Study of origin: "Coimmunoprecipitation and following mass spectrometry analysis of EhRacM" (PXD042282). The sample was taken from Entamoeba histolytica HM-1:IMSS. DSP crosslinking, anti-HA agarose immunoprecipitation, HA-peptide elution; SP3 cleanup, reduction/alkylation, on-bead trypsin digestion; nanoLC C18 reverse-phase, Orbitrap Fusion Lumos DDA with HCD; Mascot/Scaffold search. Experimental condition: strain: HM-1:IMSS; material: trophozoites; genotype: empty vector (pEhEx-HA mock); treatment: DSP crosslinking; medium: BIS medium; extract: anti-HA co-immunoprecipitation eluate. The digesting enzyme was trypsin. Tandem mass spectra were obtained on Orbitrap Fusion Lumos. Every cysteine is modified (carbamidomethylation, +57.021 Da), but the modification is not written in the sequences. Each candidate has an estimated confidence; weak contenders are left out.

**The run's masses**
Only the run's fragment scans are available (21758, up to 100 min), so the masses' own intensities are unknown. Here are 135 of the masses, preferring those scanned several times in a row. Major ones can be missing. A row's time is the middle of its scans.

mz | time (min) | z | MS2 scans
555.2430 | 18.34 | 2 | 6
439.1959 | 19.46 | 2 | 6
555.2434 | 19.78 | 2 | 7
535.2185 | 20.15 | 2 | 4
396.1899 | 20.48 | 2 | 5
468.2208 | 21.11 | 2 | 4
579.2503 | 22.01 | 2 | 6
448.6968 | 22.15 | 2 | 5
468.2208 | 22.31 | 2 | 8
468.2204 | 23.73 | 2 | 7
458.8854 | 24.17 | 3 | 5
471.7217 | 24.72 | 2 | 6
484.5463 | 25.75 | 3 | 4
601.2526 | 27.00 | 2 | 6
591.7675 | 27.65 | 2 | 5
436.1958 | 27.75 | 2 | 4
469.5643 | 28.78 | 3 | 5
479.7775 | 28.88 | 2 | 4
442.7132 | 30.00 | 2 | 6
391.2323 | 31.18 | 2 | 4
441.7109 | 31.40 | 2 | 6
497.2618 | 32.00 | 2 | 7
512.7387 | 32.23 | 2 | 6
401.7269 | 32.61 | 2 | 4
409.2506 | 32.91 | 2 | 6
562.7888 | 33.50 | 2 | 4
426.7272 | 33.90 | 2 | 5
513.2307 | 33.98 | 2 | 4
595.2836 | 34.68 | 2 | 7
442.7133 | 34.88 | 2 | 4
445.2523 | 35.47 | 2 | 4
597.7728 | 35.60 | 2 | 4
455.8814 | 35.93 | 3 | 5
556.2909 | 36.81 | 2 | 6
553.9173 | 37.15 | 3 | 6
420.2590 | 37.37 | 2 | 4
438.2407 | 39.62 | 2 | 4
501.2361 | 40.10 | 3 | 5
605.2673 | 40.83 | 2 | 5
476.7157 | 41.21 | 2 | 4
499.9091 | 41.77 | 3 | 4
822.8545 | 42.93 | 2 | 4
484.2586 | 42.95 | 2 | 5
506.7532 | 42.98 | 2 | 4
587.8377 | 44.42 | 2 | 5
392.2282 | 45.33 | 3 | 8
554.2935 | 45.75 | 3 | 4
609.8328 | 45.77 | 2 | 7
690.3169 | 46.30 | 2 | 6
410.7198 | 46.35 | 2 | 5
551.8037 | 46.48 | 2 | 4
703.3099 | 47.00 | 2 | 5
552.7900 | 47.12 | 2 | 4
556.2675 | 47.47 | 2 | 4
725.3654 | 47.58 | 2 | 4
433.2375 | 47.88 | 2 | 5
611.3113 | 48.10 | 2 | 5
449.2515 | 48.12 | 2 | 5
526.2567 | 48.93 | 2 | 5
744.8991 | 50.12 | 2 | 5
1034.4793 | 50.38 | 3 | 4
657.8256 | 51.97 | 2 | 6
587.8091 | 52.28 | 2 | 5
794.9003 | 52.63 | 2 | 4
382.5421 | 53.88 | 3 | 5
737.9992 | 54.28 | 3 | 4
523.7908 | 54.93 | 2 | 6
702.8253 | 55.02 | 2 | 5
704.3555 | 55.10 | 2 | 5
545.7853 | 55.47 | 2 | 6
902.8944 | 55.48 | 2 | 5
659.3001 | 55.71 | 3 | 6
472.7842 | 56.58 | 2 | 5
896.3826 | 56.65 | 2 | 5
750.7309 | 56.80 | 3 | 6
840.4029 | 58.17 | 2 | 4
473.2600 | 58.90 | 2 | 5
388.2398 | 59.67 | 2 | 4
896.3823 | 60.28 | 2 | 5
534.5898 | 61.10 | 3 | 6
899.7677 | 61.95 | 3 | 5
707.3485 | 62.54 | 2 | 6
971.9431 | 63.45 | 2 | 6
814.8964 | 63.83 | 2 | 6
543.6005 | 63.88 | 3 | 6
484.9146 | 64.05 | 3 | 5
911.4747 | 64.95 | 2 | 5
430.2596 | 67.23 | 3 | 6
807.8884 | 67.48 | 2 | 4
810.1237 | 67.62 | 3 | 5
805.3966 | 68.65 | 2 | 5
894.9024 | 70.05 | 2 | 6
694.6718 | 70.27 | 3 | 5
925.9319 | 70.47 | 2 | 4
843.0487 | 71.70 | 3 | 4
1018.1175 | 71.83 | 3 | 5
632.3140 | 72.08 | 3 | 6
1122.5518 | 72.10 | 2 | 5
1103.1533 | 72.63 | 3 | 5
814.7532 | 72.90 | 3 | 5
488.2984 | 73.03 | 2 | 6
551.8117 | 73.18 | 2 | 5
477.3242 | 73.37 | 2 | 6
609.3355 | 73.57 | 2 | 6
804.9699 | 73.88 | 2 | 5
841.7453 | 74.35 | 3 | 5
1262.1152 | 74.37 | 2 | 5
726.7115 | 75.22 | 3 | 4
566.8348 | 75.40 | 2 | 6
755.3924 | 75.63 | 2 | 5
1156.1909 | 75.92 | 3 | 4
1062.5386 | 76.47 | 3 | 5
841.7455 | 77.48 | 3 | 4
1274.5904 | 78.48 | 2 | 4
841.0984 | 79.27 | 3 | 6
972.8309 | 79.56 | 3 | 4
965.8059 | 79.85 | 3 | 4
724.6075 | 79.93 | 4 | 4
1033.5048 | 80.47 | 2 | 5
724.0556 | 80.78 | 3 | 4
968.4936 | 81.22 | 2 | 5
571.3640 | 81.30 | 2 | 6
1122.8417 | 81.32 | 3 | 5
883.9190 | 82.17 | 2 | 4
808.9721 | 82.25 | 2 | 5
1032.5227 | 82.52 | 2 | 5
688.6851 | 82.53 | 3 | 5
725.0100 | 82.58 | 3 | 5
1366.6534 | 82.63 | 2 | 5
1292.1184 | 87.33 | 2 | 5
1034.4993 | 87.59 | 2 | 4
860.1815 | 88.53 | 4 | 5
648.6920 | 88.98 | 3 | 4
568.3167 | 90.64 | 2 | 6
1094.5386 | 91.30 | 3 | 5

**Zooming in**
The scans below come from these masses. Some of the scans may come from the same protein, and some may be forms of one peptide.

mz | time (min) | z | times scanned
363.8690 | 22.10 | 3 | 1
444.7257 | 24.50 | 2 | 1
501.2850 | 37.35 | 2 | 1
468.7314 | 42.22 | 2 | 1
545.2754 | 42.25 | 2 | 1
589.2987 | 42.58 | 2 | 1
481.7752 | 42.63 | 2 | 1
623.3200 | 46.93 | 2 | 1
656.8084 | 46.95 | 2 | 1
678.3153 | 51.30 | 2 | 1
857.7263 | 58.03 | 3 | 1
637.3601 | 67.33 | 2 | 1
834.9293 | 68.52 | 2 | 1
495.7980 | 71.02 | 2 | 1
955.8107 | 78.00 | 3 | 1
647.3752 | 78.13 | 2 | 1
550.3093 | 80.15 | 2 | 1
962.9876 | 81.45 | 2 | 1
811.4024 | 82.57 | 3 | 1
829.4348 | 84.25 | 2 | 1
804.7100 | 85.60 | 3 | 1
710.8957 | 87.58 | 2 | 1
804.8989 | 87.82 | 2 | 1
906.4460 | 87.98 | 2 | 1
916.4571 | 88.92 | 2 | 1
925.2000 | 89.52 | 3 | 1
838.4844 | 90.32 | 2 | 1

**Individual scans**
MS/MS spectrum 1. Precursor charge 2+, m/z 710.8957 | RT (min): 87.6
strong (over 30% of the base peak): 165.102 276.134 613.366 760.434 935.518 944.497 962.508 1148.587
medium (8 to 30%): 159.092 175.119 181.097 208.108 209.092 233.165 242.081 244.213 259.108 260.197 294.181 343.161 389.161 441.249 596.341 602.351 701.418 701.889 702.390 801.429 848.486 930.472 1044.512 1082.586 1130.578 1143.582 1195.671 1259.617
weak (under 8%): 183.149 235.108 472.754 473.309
Assignments: 208.108 = b2-H2O; 209.092 = b2-NH3; 260.197 = y2; 343.161 = int(VEN); 473.309 = y4; 602.351 = y5; 701.418 = y6; 701.889 = parent-H2O++; 702.390 = parent-H2O++ isotope; 801.429 = b7-H2O; 848.486 = y7; 930.472 = b8-H2O; 935.518 = y8; 1044.512 = b9-H2O; 1082.586 = y9; 1143.582 = b10-H2O; 1195.671 = y10
First choice: QPLFSFVENVLK
Confidence: 0.99
Close rivals: -

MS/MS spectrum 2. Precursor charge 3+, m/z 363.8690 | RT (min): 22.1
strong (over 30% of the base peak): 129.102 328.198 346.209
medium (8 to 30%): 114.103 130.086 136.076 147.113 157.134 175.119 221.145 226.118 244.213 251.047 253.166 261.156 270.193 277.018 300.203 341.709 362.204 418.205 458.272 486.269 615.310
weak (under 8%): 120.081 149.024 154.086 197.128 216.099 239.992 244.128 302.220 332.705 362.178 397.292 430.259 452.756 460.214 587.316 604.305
Assignments: 129.102 = y1-H2O; 130.086 = y1-NH3; 147.113 = y1; 244.128 = y2-NH3; 253.166 = b2-NH3; 261.156 = y2; 270.193 = b2; 362.204 = y3; 458.272 = a4; 486.269 = b4; 587.316 = a5; 615.310 = b5
First choice: LRSEEITNK
Confidence: 0.98
Close rivals: -

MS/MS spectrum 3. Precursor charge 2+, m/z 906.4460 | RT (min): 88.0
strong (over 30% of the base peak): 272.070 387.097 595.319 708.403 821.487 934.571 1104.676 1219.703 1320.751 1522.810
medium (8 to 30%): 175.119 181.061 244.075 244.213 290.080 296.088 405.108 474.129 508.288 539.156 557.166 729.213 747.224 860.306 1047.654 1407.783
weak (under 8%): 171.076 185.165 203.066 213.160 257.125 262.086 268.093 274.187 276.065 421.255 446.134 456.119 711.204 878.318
Assignments: 175.119 = y1; 203.066 = int(DS); 262.086 = a2; 272.070 = b2-H2O; 274.187 = y2; 276.065 = int(CD); 290.080 = b2; 387.097 = b3-H2O; 405.108 = b3; 421.255 = y3; 474.129 = b4-H2O; 508.288 = y4; 595.319 = y5; 708.403 = y6; 747.224 = b7-H2O; 821.487 = y7; 860.306 = b8-H2O; 878.318 = b8; 934.571 = y8; 1047.654 = y9; 1104.676 = y10; 1219.703 = y11; 1320.751 = y12; 1407.783 = y13; 1522.810 = y14
First choice: ECDSTDGLLLLSSFVR
Confidence: 0.99
Close rivals: -

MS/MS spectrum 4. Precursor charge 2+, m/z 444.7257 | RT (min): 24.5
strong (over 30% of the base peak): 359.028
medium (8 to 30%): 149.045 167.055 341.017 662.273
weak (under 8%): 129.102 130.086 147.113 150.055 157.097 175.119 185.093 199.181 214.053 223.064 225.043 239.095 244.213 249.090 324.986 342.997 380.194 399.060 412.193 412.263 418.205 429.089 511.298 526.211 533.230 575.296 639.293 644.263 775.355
Assignments: 175.119 = y1; 199.181 = a2; 418.205 = y3; 533.230 = y4; 644.263 = y5-H2O; 662.273 = y5; 775.355 = y6
First choice: ILEDQDR
Confidence: 0.90
Close rivals: -

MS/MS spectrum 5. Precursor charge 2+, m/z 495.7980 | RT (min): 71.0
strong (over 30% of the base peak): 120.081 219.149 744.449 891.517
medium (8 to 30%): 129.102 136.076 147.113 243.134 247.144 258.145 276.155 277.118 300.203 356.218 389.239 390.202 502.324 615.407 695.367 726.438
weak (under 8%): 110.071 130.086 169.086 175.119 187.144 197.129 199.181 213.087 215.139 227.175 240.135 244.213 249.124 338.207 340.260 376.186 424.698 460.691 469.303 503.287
Assignments: 120.081 = immonium F; 129.102 = y1-H2O; 130.086 = y1-NH3; 147.113 = y1; 199.181 = int(LL-CO); 215.139 = int(EL-CO); 219.149 = a2; 227.175 = int(LL); 243.134 = int(EL); 247.144 = b2; 249.124 = int(FE-CO); 258.145 = y2-H2O; 276.155 = y2; 277.118 = int(FE); 338.207 = int(ELL-H2O); 340.260 = int(LLL); 356.218 = int(ELL); 376.186 = b3; 389.239 = y3; 390.202 = int(FEL); 469.303 = int(ELLL); 502.324 = y4; 503.287 = int(FELL); 615.407 = y5; 726.438 = y6-H2O; 744.449 = y6; 891.517 = y7
First choice: VFELLLEK
Confidence: 0.99
Close rivals: -

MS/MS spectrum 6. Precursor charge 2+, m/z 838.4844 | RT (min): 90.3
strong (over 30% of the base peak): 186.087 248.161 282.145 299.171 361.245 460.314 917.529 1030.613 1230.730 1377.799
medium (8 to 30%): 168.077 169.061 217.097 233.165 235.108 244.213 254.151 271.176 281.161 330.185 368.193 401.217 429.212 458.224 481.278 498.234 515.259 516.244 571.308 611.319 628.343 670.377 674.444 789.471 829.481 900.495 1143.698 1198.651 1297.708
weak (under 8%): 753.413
Assignments: 168.077 = b2-H2O; 169.061 = b2-NH3; 186.087 = b2; 217.097 = int(FS-H2O); 235.108 = int(FS); 248.161 = y2; 271.176 = a3; 281.161 = b3-H2O; 282.145 = b3-NH3; 299.171 = b3; 361.245 = y3; 429.212 = b4-NH3; 458.224 = int(LQDT); 460.314 = y4; 515.259 = b5-H2O; 516.244 = b5-NH3; 628.343 = b6-H2O; 674.444 = y6; 789.471 = y7; 829.481 = parent-H2O++; 900.495 = y8-NH3; 917.529 = y8; 1030.613 = y9; 1143.698 = y10; 1198.651 = b11-H2O; 1230.730 = y11; 1297.708 = b12-H2O; 1377.799 = y12
First choice: QGIFSILQDTIVLTK
Confidence: 0.99
Close rivals: -

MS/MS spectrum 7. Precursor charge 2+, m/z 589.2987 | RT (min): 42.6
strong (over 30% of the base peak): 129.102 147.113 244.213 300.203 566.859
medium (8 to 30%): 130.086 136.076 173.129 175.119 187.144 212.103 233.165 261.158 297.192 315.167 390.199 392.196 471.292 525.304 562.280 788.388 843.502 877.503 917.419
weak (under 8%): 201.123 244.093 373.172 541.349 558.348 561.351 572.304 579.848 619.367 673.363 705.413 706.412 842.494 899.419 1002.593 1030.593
Assignments: 129.102 = y1-H2O; 130.086 = y1-NH3; 147.113 = y1; 233.165 = a2; 261.158 = b2; 373.172 = y3-NH3; 390.199 = b3; 788.388 = b7; 899.419 = b8-NH3; 917.419 = y8
First choice: LFENGNLQN[+0.9840]K
Confidence: 0.80
Close rivals: LFEN[+0.9840]GNLQNK (confidence 0.10)
The doubt is over which residue is modified.

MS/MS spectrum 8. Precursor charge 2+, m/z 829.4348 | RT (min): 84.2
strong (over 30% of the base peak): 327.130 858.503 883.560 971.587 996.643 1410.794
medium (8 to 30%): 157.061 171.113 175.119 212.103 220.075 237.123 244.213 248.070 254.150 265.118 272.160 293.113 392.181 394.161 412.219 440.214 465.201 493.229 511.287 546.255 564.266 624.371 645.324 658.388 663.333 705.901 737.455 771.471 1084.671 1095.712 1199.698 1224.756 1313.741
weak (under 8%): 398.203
Assignments: 175.119 = y1; 212.103 = int(PN); 220.075 = a2; 248.070 = b2; 327.130 = int(PND); 440.214 = int(PNDL); 658.388 = y5; 705.901 = y12++; 771.471 = y6; 858.503 = y7; 971.587 = y8; 1084.671 = y9; 1199.698 = y10; 1313.741 = y11; 1410.794 = y12
First choice: CSPNDLLSIQELLR
Confidence: 0.99
Close rivals: -
Likely interfering peptide: VATYEVIPSAAALILK [z=2] - 171.113 = b2; 272.160 = b3; 564.266 = b5; 663.333 = b6; 883.560 = y9; 996.643 = y10; 1095.712 = y11; 1224.756 = y12

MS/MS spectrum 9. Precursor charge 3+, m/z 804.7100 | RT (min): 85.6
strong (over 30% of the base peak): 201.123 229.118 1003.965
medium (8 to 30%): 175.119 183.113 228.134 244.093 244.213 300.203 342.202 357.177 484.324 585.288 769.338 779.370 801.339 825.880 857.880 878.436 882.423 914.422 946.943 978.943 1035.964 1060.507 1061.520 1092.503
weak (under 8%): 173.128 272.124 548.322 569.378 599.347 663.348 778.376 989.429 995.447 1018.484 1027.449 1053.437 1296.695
Assignments: 175.119 = y1; 201.123 = a2; 228.134 = int(LN); 229.118 = b2; 244.093 = int(NE); 342.202 = b3; 357.177 = int(LNE); 484.324 = y4-CH4SO; 548.322 = y4; 585.288 = b5; 599.347 = y5-CH4SO; 663.348 = y5; 769.338 = y12-CH4SO++; 778.376 = y6; 801.339 = y12++; 825.880 = y13-CH4SO++; 857.880 = y13++; 882.423 = y14-CH4SO++; 914.422 = y14++; 946.943 = y15-CH4SO++; 978.943 = y15++; 989.429 = y8-CH4SO; 1003.965 = y16-CH4SO++; 1027.449 = y16-NH3++; 1035.964 = y16++; 1053.437 = y8; 1060.507 = y17-CH4SO++; 1092.503 = y17++
First choice: DLLNEILNRYDCDDDM[+15.9949]LIR
Confidence: 0.99
Close rivals: -

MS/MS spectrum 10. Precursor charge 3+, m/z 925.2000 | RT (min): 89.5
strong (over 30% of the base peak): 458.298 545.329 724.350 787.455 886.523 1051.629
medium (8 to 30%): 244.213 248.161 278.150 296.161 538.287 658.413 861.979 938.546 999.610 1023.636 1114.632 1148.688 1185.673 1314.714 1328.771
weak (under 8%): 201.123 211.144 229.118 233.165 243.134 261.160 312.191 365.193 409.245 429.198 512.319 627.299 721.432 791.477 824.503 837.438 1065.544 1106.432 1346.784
Assignments: 201.123 = int(TV); 211.144 = int(LP); 229.118 = int(DL); 233.165 = a2; 243.134 = int(IE); 248.161 = y2; 261.160 = b2; 278.150 = int(PPT-H2O); 296.161 = int(PPT); 312.191 = int(PTI); 365.193 = int(LHN); 409.245 = int(LPPT); 429.198 = int(IEAD); 458.298 = y4; 538.287 = int(PPTIE); 545.329 = y5; 627.299 = int(PTIEAD); 658.413 = y6; 721.432 = b13-H2O++; 787.455 = y7; 824.503 = b7; 861.979 = y16++; 886.523 = y8; 938.546 = b8; 999.610 = y9; 1023.636 = a9; 1051.629 = b9; 1114.632 = y10; 1148.688 = b10; 1185.673 = y11; 1314.714 = y12; 1328.771 = b12-H2O; 1346.784 = b12
First choice: IFTVLLHNLPPTIEADLVEISPITK
Confidence: 0.99
Close rivals: -

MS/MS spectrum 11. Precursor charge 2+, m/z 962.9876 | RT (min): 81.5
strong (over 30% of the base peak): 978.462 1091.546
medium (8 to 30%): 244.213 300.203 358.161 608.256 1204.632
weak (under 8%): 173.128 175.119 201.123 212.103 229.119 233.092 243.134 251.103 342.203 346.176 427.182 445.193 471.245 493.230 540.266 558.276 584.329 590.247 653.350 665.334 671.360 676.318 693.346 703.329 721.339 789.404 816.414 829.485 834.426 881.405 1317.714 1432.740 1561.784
Assignments: 173.128 = int(SI-CO); 175.119 = y1; 201.123 = int(SI); 229.119 = int(DI); 233.092 = b2-H2O; 243.134 = int(IE); 251.103 = b2; 342.203 = int(DIL); 346.176 = b3-H2O; 358.161 = int(IED); 445.193 = int(SIED); 471.245 = int(IEDI); 493.230 = b4; 590.247 = b5-H2O; 608.256 = b5; 665.334 = y5; 693.346 = a6; 703.329 = b6-H2O; 721.339 = b6; 816.414 = b7-H2O; 834.426 = b7; 881.405 = y7; 978.462 = y8; 1091.546 = y9; 1204.632 = y10; 1317.714 = y11; 1432.740 = y12; 1561.784 = y13
First choice: YSIEDILLPSEVNNYR
Confidence: 0.99
Close rivals: -

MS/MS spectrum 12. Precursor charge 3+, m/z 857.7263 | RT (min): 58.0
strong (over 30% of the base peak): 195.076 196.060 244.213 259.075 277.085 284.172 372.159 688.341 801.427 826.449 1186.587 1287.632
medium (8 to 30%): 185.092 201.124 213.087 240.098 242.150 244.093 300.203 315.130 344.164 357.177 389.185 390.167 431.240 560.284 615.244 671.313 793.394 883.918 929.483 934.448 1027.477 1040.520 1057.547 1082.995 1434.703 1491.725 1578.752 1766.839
Assignments: 213.087 = b2-CH4SO; 242.150 = int(IQ); 244.093 = int(QD); 259.075 = b2-H2O; 277.085 = b2; 284.172 = y2; 315.130 = int(QDA); 357.177 = int(IQD); 372.159 = b3-H2O; 389.185 = int(M[+15.9949]IQ); 390.167 = b3; 431.240 = y3; 560.284 = y4; 615.244 = b5-H2O; 671.313 = y5-NH3; 688.341 = y5; 801.427 = y6; 883.918 = y15++; 929.483 = y7; 934.448 = y16++; 1027.477 = y18++; 1040.520 = y8-NH3; 1057.547 = y8; 1082.995 = y19-NH3++; 1186.587 = y9; 1287.632 = y10; 1434.703 = y11; 1491.725 = y12; 1578.752 = y13; 1766.839 = y15
First choice: EM[+15.9949]IQDATSTSGFTEQQLQEFHK
Confidence: 0.99
Close rivals: -

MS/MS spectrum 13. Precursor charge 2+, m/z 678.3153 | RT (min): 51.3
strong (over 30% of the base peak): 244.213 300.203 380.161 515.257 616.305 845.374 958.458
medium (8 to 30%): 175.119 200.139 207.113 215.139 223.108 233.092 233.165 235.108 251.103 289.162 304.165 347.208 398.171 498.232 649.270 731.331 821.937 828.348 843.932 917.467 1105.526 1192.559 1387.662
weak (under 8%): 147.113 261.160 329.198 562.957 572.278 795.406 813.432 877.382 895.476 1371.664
Assignments: 175.119 = y1; 207.113 = int(SF-CO); 223.108 = a2; 233.092 = b2-H2O; 233.165 = int(FI-CO); 235.108 = int(SF); 251.103 = b2; 261.160 = int(FI); 289.162 = y2; 380.161 = b3-H2O; 398.171 = b3; 498.232 = y4-NH3; 515.257 = y4; 616.305 = y5; 731.331 = y6; 828.348 = y7-NH3; 845.374 = y7; 958.458 = y8; 1105.526 = y9; 1192.559 = y10
First choice: YSFINDTPENR
Confidence: 0.99
Close rivals: -

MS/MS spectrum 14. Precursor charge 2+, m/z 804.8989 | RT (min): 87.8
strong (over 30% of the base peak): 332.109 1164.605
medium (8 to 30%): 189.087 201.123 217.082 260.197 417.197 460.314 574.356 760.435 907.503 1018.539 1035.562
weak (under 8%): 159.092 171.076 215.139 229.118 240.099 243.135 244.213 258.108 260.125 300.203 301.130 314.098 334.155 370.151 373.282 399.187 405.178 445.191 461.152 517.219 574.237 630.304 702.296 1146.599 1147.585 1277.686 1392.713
Assignments: 159.092 = immonium W; 189.087 = a2; 201.123 = int(SI); 215.139 = int(IE-CO); 217.082 = b2; 229.118 = int(DI); 240.099 = int(EQ-H2O); 243.135 = int(IE); 258.108 = int(EQ); 260.197 = y2; 301.130 = int(WN); 314.098 = b3-H2O; 332.109 = b3; 334.155 = int(FW); 373.282 = y3; 405.178 = int(EQF); 417.197 = a4; 445.191 = b4; 460.314 = y4; 574.237 = b5; 574.356 = y5; 702.296 = b6; 760.435 = y6; 907.503 = y7; 1018.539 = y8-NH3; 1035.562 = y8; 1146.599 = y9-H2O; 1147.585 = y9-NH3; 1164.605 = y9; 1277.686 = y10; 1392.713 = y11
First choice: TDDIEQFWNSIIK
Confidence: 0.99
Close rivals: -

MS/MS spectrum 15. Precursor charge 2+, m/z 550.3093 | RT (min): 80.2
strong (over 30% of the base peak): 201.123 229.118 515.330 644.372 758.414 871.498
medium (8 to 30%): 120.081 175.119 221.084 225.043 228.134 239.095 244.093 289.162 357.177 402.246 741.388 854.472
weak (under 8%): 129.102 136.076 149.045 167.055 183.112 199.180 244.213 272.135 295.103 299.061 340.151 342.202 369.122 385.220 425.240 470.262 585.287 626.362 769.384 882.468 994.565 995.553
Relative to scan 9, the neutral mass is about 1312.50 Da lighter. Recurring here: that scan's b2, b3, b5 and y1.
Assignments: 175.119 = y1; 201.123 = a2; 228.134 = int(LN); 229.118 = b2; 244.093 = int(NE); 272.135 = y2-NH3; 289.162 = y2; 342.202 = b3; 357.177 = int(LNE); 385.220 = y3-NH3; 402.246 = y3; 470.262 = int(LLNE); 515.330 = y4; 585.287 = b5; 626.362 = y5-H2O; 644.372 = y5; 741.388 = y6-NH3; 758.414 = y6; 854.472 = y7-NH3; 871.498 = y7
First choice: DLLNEILNR
Confidence: 0.99
Close rivals: -

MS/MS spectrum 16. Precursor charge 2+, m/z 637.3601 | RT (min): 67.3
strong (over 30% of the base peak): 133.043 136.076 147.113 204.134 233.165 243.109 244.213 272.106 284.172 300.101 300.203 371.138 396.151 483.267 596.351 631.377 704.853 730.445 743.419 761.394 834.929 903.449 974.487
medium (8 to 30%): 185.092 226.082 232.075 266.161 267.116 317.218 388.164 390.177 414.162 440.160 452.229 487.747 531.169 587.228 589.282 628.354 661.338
Assignments: 147.113 = y1; 204.134 = y2; 317.218 = y3; 414.162 = b4-NH3; 628.354 = parent-H2O++; 631.377 = y6; 730.445 = y7
First choice: QTNSLVNSLLGK
Confidence: 0.90
Close rivals: -

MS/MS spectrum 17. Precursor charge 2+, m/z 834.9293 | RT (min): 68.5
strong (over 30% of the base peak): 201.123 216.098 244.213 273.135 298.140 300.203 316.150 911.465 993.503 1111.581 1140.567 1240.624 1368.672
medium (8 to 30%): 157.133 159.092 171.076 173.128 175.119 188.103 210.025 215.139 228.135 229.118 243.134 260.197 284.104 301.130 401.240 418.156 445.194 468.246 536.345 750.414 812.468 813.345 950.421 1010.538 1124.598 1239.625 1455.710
Assignments: 173.128 = a2; 201.123 = b2; 260.197 = y2; 298.140 = b3-H2O; 316.150 = b3; 445.194 = int(SDIE); 536.345 = y4; 911.465 = y7; 993.503 = y8-NH3; 1010.538 = y8; 1111.581 = y9; 1240.624 = y10
First choice: ISDIETVSQCYLLK
Confidence: 0.99
Close rivals: -
Likely interfering peptide: NTSDLFNESQQFIK [z=2] - 216.098 = b2; 418.156 = b4; 750.414 = y6; 1140.567 = y9; 1368.672 = y11; 1455.710 = y12

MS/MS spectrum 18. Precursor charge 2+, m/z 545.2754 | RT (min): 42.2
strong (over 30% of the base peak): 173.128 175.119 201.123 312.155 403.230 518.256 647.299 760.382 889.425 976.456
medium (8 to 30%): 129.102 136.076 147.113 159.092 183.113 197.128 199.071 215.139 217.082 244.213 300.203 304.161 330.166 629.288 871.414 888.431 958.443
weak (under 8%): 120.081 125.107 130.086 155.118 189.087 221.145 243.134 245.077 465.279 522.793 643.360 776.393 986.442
Assignments: 173.128 = a2; 175.119 = y1; 183.113 = b2-H2O; 189.087 = int(SE-CO); 199.071 = int(SE-H2O); 201.123 = b2; 215.139 = int(EI-CO); 217.082 = int(SE); 243.134 = int(EI); 245.077 = int(ED); 304.161 = y2; 312.155 = b3-H2O; 330.166 = b3; 403.230 = y3; 518.256 = y4; 629.288 = y5-H2O; 647.299 = y5; 760.382 = y6; 871.414 = y7-H2O; 889.425 = y7; 958.443 = y8-H2O; 976.456 = y8
First choice: LSEIEDVER
Confidence: 0.99
Close rivals: -

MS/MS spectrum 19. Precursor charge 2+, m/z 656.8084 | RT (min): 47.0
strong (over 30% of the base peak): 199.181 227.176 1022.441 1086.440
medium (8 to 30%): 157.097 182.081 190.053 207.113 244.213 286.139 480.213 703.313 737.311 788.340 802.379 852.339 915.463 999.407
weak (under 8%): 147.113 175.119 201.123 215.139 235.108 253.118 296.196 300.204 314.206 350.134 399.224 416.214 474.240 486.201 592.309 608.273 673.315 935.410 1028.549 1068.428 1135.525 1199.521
Assignments: 147.113 = y1; 199.181 = a2; 201.123 = int(IS); 207.113 = int(SF-CO); 227.176 = b2; 235.108 = int(SF); 296.196 = b3-H2O; 314.206 = b3; 350.134 = int(SFD); 416.214 = y4-CH4SO; 480.213 = y4; 608.273 = y5; 673.315 = y6-CH4SO; 737.311 = y6; 788.340 = y7-CH4SO; 852.339 = y7; 935.410 = y8-CH4SO; 999.407 = y8; 1022.441 = y9-CH4SO; 1068.428 = y9-H2O; 1086.440 = y9; 1135.525 = y10-CH4SO; 1199.521 = y10
First choice: IISFDEQGM[+15.9949]EK
Confidence: 0.99
Close rivals: -
Likely interfering peptide: GVEIIVNDQGNR [z=2] - 157.097 = b2; 175.119 = y1; 286.139 = b3; 399.224 = b4; 474.240 = y4; 703.313 = y6; 802.379 = y7; 915.463 = y8; 1028.549 = y9

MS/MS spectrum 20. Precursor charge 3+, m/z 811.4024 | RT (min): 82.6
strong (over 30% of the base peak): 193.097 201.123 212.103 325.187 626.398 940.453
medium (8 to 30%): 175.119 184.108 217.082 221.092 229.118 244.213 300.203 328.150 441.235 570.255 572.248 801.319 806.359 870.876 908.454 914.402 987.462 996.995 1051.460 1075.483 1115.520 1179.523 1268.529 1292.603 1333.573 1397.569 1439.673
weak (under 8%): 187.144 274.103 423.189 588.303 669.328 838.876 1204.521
Assignments: 175.119 = y1; 201.123 = a2; 229.118 = b2; 325.187 = int(IPN); 328.150 = int(PTE); 423.189 = b4-NH3; 441.235 = int(LPTE); 572.248 = y4; 588.303 = int(PTELF); 801.319 = y6; 908.454 = y15-CH4SO++; 914.402 = y7; 940.453 = y15++; 987.462 = y8-CH4SO; 996.995 = y16++; 1051.460 = y8; 1115.520 = y9-CH4SO; 1179.523 = y9; 1292.603 = y10; 1439.673 = y11
First choice: DIPNLPTELFIQHINDSM[+15.9949]YR
Confidence: 0.99
Close rivals: -
Likely interfering peptide: GYTDGTVETLEEDAM[+15.9949]HVFM[+15.9949]EK [z=3] - 221.092 = b2; 570.255 = y4; 669.328 = y5; 1268.529 = y10; 1397.569 = y11

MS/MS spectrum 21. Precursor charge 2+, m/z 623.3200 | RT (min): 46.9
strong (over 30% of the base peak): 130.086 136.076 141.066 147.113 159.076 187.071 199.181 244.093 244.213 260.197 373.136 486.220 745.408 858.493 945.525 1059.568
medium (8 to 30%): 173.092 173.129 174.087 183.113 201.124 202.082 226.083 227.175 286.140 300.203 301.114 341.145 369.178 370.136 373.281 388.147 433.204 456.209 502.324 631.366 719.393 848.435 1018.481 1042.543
Assignments: 130.086 = y1-NH3; 147.113 = y1; 159.076 = a2; 173.129 = int(SI-CO); 174.087 = int(NS-CO); 183.113 = int(SI-H2O); 187.071 = b2; 199.181 = int(II-CO); 201.124 = int(SI); 202.082 = int(NS); 226.083 = int(EN-H2O); 227.175 = int(II); 244.093 = int(EN); 260.197 = y2; 301.114 = b3; 370.136 = b4-H2O; 373.136 = int(NEE); 373.281 = y3; 388.147 = b4; 486.220 = int(INEE); 502.324 = y4; 631.366 = y5; 745.408 = y6; 858.493 = y7; 945.525 = y8; 1042.543 = y9-NH3; 1059.568 = y9
First choice: GENSINEEIIK
Confidence: 0.99
Close rivals: -

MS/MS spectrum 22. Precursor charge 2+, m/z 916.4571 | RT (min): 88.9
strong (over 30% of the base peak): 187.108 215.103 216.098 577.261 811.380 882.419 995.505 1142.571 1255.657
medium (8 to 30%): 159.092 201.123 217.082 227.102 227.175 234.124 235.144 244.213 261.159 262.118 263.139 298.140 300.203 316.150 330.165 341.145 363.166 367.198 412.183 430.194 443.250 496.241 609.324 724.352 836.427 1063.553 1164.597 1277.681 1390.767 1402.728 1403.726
Assignments: 187.108 = a2; 201.123 = int(VT); 215.103 = b2; 216.098 = int(TN); 234.124 = int(NF-CO); 261.159 = int(FI); 262.118 = int(NF); 298.140 = b3-H2O; 316.150 = b3; 363.166 = int(TNF); 367.198 = y3; 412.183 = b4-H2O; 430.194 = b4; 496.241 = y4; 577.261 = b5; 609.324 = y5; 724.352 = y6; 811.380 = y7; 882.419 = y8; 995.505 = y9; 1142.571 = y10; 1255.657 = y11; 1402.728 = y12; 1403.726 = y12 isotope
First choice: DVTNFIFLASDIEGYK
Confidence: 0.99
Close rivals: -
Likely interfering peptide: SEILLLTNIVNDIGYR [z=2] - 217.082 = b2; 330.165 = b3; 443.250 = b4; 836.427 = y7; 1063.553 = y9; 1164.597 = y10; 1277.681 = y11; 1390.767 = y12

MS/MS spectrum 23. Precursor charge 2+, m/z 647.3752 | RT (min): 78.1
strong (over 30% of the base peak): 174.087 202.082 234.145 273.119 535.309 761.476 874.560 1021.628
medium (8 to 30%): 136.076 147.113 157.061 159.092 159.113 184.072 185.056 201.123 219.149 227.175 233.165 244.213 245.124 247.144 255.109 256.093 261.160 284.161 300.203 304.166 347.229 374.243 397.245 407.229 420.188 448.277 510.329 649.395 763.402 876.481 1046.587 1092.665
Assignments: 147.113 = y1; 174.087 = a2; 184.072 = b2-H2O; 185.056 = b2-NH3; 201.123 = int(LS); 202.082 = b2; 227.175 = int(LL); 233.165 = int(FL-CO); 234.145 = y2; 245.124 = a3; 255.109 = b3-H2O; 256.093 = b3-NH3; 261.160 = int(FL); 273.119 = b3; 347.229 = y3; 374.243 = int(FLL); 420.188 = b4; 448.277 = y4; 535.309 = y5; 761.476 = y7; 874.560 = y8; 1021.628 = y9; 1092.665 = y10
First choice: NSAFLLLSTISK
Confidence: 0.99
Close rivals: -

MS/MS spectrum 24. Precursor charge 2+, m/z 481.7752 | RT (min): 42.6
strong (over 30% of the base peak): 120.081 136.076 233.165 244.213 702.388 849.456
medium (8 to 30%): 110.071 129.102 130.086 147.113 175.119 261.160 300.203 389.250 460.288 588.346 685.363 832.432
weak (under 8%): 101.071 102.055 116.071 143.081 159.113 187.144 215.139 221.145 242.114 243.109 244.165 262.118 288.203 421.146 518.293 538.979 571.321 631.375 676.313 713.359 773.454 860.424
Assignments: 101.071 = immonium Q; 120.081 = immonium F; 175.119 = y1; 187.144 = int(TI-CO); 215.139 = int(TI); 233.165 = a2; 243.109 = int(NQ); 261.160 = b2; 262.118 = int(FN); 288.203 = y2; 389.250 = y3; 460.288 = y4; 571.321 = y5-NH3; 588.346 = y5; 685.363 = y6-NH3; 702.388 = y6; 832.432 = y7-NH3; 849.456 = y7
First choice: IFNQATIR
Confidence: 0.99
Close rivals: -

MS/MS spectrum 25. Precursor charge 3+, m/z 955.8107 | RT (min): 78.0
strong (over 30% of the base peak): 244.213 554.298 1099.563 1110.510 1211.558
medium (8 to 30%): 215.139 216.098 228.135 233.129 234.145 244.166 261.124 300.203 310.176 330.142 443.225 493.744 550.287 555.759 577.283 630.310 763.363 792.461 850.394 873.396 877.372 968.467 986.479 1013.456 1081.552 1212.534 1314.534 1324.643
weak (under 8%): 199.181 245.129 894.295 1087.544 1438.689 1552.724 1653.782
Assignments: 215.139 = int(IT); 216.098 = int(TN); 228.135 = int(LN); 233.129 = int(PY-CO); 234.145 = y2; 261.124 = int(PY); 330.142 = int(TNN); 443.225 = int(ITNN); 493.744 = b9++; 550.287 = b10++; 555.759 = y9++; 577.283 = y5; 630.310 = b6; 763.363 = y6; 850.394 = y7; 873.396 = b8; 968.467 = b9-H2O; 986.479 = b9; 1013.456 = y8; 1081.552 = b10-H2O; 1099.563 = b10; 1110.510 = y9; 1211.558 = y10; 1324.643 = y11; 1438.689 = y12; 1552.724 = y13; 1653.782 = y14
First choice: EGSDKLNEILITNNLTPYSWDEVSK
Confidence: 0.99
Close rivals: -

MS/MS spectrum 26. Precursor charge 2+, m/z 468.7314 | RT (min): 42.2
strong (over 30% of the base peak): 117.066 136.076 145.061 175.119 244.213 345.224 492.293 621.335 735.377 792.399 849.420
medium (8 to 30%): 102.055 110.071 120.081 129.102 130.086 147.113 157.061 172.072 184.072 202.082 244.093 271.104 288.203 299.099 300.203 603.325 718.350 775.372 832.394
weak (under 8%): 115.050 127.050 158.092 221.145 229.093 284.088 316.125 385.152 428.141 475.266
Assignments: 102.055 = immonium E; 115.050 = int(GG); 117.066 = a2; 120.081 = immonium F; 127.050 = b2-H2O; 145.061 = b2; 158.092 = y1-NH3; 172.072 = int(GN); 175.119 = y1; 184.072 = b3-H2O; 202.082 = b3; 229.093 = int(GGN); 244.093 = int(NE); 288.203 = y2; 299.099 = b4-NH3; 316.125 = b4; 345.224 = y3; 428.141 = b5-NH3; 475.266 = y4-NH3; 492.293 = y4; 603.325 = y5-H2O; 621.335 = y5; 718.350 = y6-NH3; 735.377 = y6; 775.372 = y7-NH3; 792.399 = y7; 832.394 = y8-NH3; 849.420 = y8
First choice: SGGNEFGLR
Confidence: 0.99
Close rivals: -

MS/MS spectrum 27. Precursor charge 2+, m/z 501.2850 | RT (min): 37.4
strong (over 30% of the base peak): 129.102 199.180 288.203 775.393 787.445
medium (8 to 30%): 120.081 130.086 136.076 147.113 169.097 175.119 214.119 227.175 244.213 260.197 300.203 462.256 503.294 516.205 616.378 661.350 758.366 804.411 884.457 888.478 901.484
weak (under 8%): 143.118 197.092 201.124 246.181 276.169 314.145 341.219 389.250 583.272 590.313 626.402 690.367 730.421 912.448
Assignments: 129.102 = y1-H2O; 130.086 = y1-NH3; 147.113 = y1; 199.180 = a2; 227.175 = b2; 260.197 = y2; 314.145 = int(NAQ); 341.219 = b3; 462.256 = y4; 590.313 = y5; 661.350 = y6; 758.366 = y7-NH3; 775.393 = y7; 888.478 = y8
First choice: LINAQSDLK
Confidence: 0.99
Close rivals: -

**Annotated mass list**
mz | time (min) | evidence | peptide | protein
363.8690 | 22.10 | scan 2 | LRSEEITNK | Nucleoporin (C4M876)
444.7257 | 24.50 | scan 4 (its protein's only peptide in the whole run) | ILEDQDR | Metallo-beta-lactamase family protein (C4LTP6) (rests on one peptide)
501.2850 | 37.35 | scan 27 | LINAQSDLK | Uncharacterized protein (C4M154)
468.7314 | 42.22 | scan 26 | SGGNEFGLR | Nucleoporin (C4M876)
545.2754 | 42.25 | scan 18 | LSEIEDVER | Uncharacterized protein (C4M154)
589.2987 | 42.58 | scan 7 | LFENGNLQN[+0.9840]K (site uncertain) | Nucleoporin (C4M876)
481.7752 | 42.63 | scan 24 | IFNQATIR | Nucleoporin (C4M876)
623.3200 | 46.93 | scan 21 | GENSINEEIIK | Nucleoporin (C4M876)
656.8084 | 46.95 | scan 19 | IISFDEQGM[+15.9949]EK | Nucleoporin (C4M876)
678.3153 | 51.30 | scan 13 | YSFINDTPENR | Nucleoporin (C4M876)
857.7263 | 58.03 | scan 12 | EM[+15.9949]IQDATSTSGFTEQQLQEFHK | Uncharacterized protein (C4M154)
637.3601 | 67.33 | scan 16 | QTNSLVNSLLGK | Nucleoporin (C4M876)
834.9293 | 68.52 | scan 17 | ISDIETVSQCYLLK | Nucleoporin (C4M876)
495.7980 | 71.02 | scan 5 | VFELLLEK | Nucleoporin (C4M876)
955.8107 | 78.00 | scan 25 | EGSDKLNEILITNNLTPYSWDEVSK | Nucleoporin (C4M876)
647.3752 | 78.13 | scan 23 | NSAFLLLSTISK | Nucleoporin (C4M876)
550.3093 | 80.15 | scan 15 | DLLNEILNR | Nucleoporin (C4M876)
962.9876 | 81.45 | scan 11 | YSIEDILLPSEVNNYR | Sec1 family domain containing protein (C4MAV5)
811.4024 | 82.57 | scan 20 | DIPNLPTELFIQHINDSM[+15.9949]YR | Nucleoporin (C4M876)
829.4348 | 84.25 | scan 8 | CSPNDLLSIQELLR | Nucleoporin (C4M876)
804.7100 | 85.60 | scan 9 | DLLNEILNRYDCDDDM[+15.9949]LIR | Nucleoporin (C4M876)
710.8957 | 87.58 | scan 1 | QPLFSFVENVLK | Nucleoporin (C4M876)
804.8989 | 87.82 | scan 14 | TDDIEQFWNSIIK | Nucleoporin (C4M876)
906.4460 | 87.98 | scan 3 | ECDSTDGLLLLSSFVR | Nucleoporin (C4M876)
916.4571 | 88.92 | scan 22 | DVTNFIFLASDIEGYK | Sec1 family domain containing protein (C4MAV5)
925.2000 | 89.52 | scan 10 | IFTVLLHNLPPTIEADLVEISPITK | Nucleoporin (C4M876)
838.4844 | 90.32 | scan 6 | QGIFSILQDTIVLTK | Nucleoporin (C4M876)

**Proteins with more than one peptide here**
- Scans 1, 2, 3, 5, 6, 7, 8, 9, 10, 13, 14, 15, 16, 17, 19, 20, 21, 23, 24, 25 and 26: 21 peptides of Nucleoporin (EHI_098830, C4M876). These scans cover residues 79-89, 153-166, 213-254, 325-336, 415-426, 449-481, 554-566, 582-622, 685-704, 798-805, 849-857, 864-874, 879-888, 1156-1170, 1185-1198 and 1352-1360 of its 1416 residues.
- Scans 11 and 22: 2 peptides of Sec1 family domain containing protein (EHI_085830, C4MAV5). These scans cover residues 81-96 and 98-113 of its 689 residues.
- Scans 12, 18 and 27: 3 peptides of Uncharacterized protein (EHI_107130, C4M154). These scans cover residues 35-43, 123-144 and 318-326 of its 347 residues.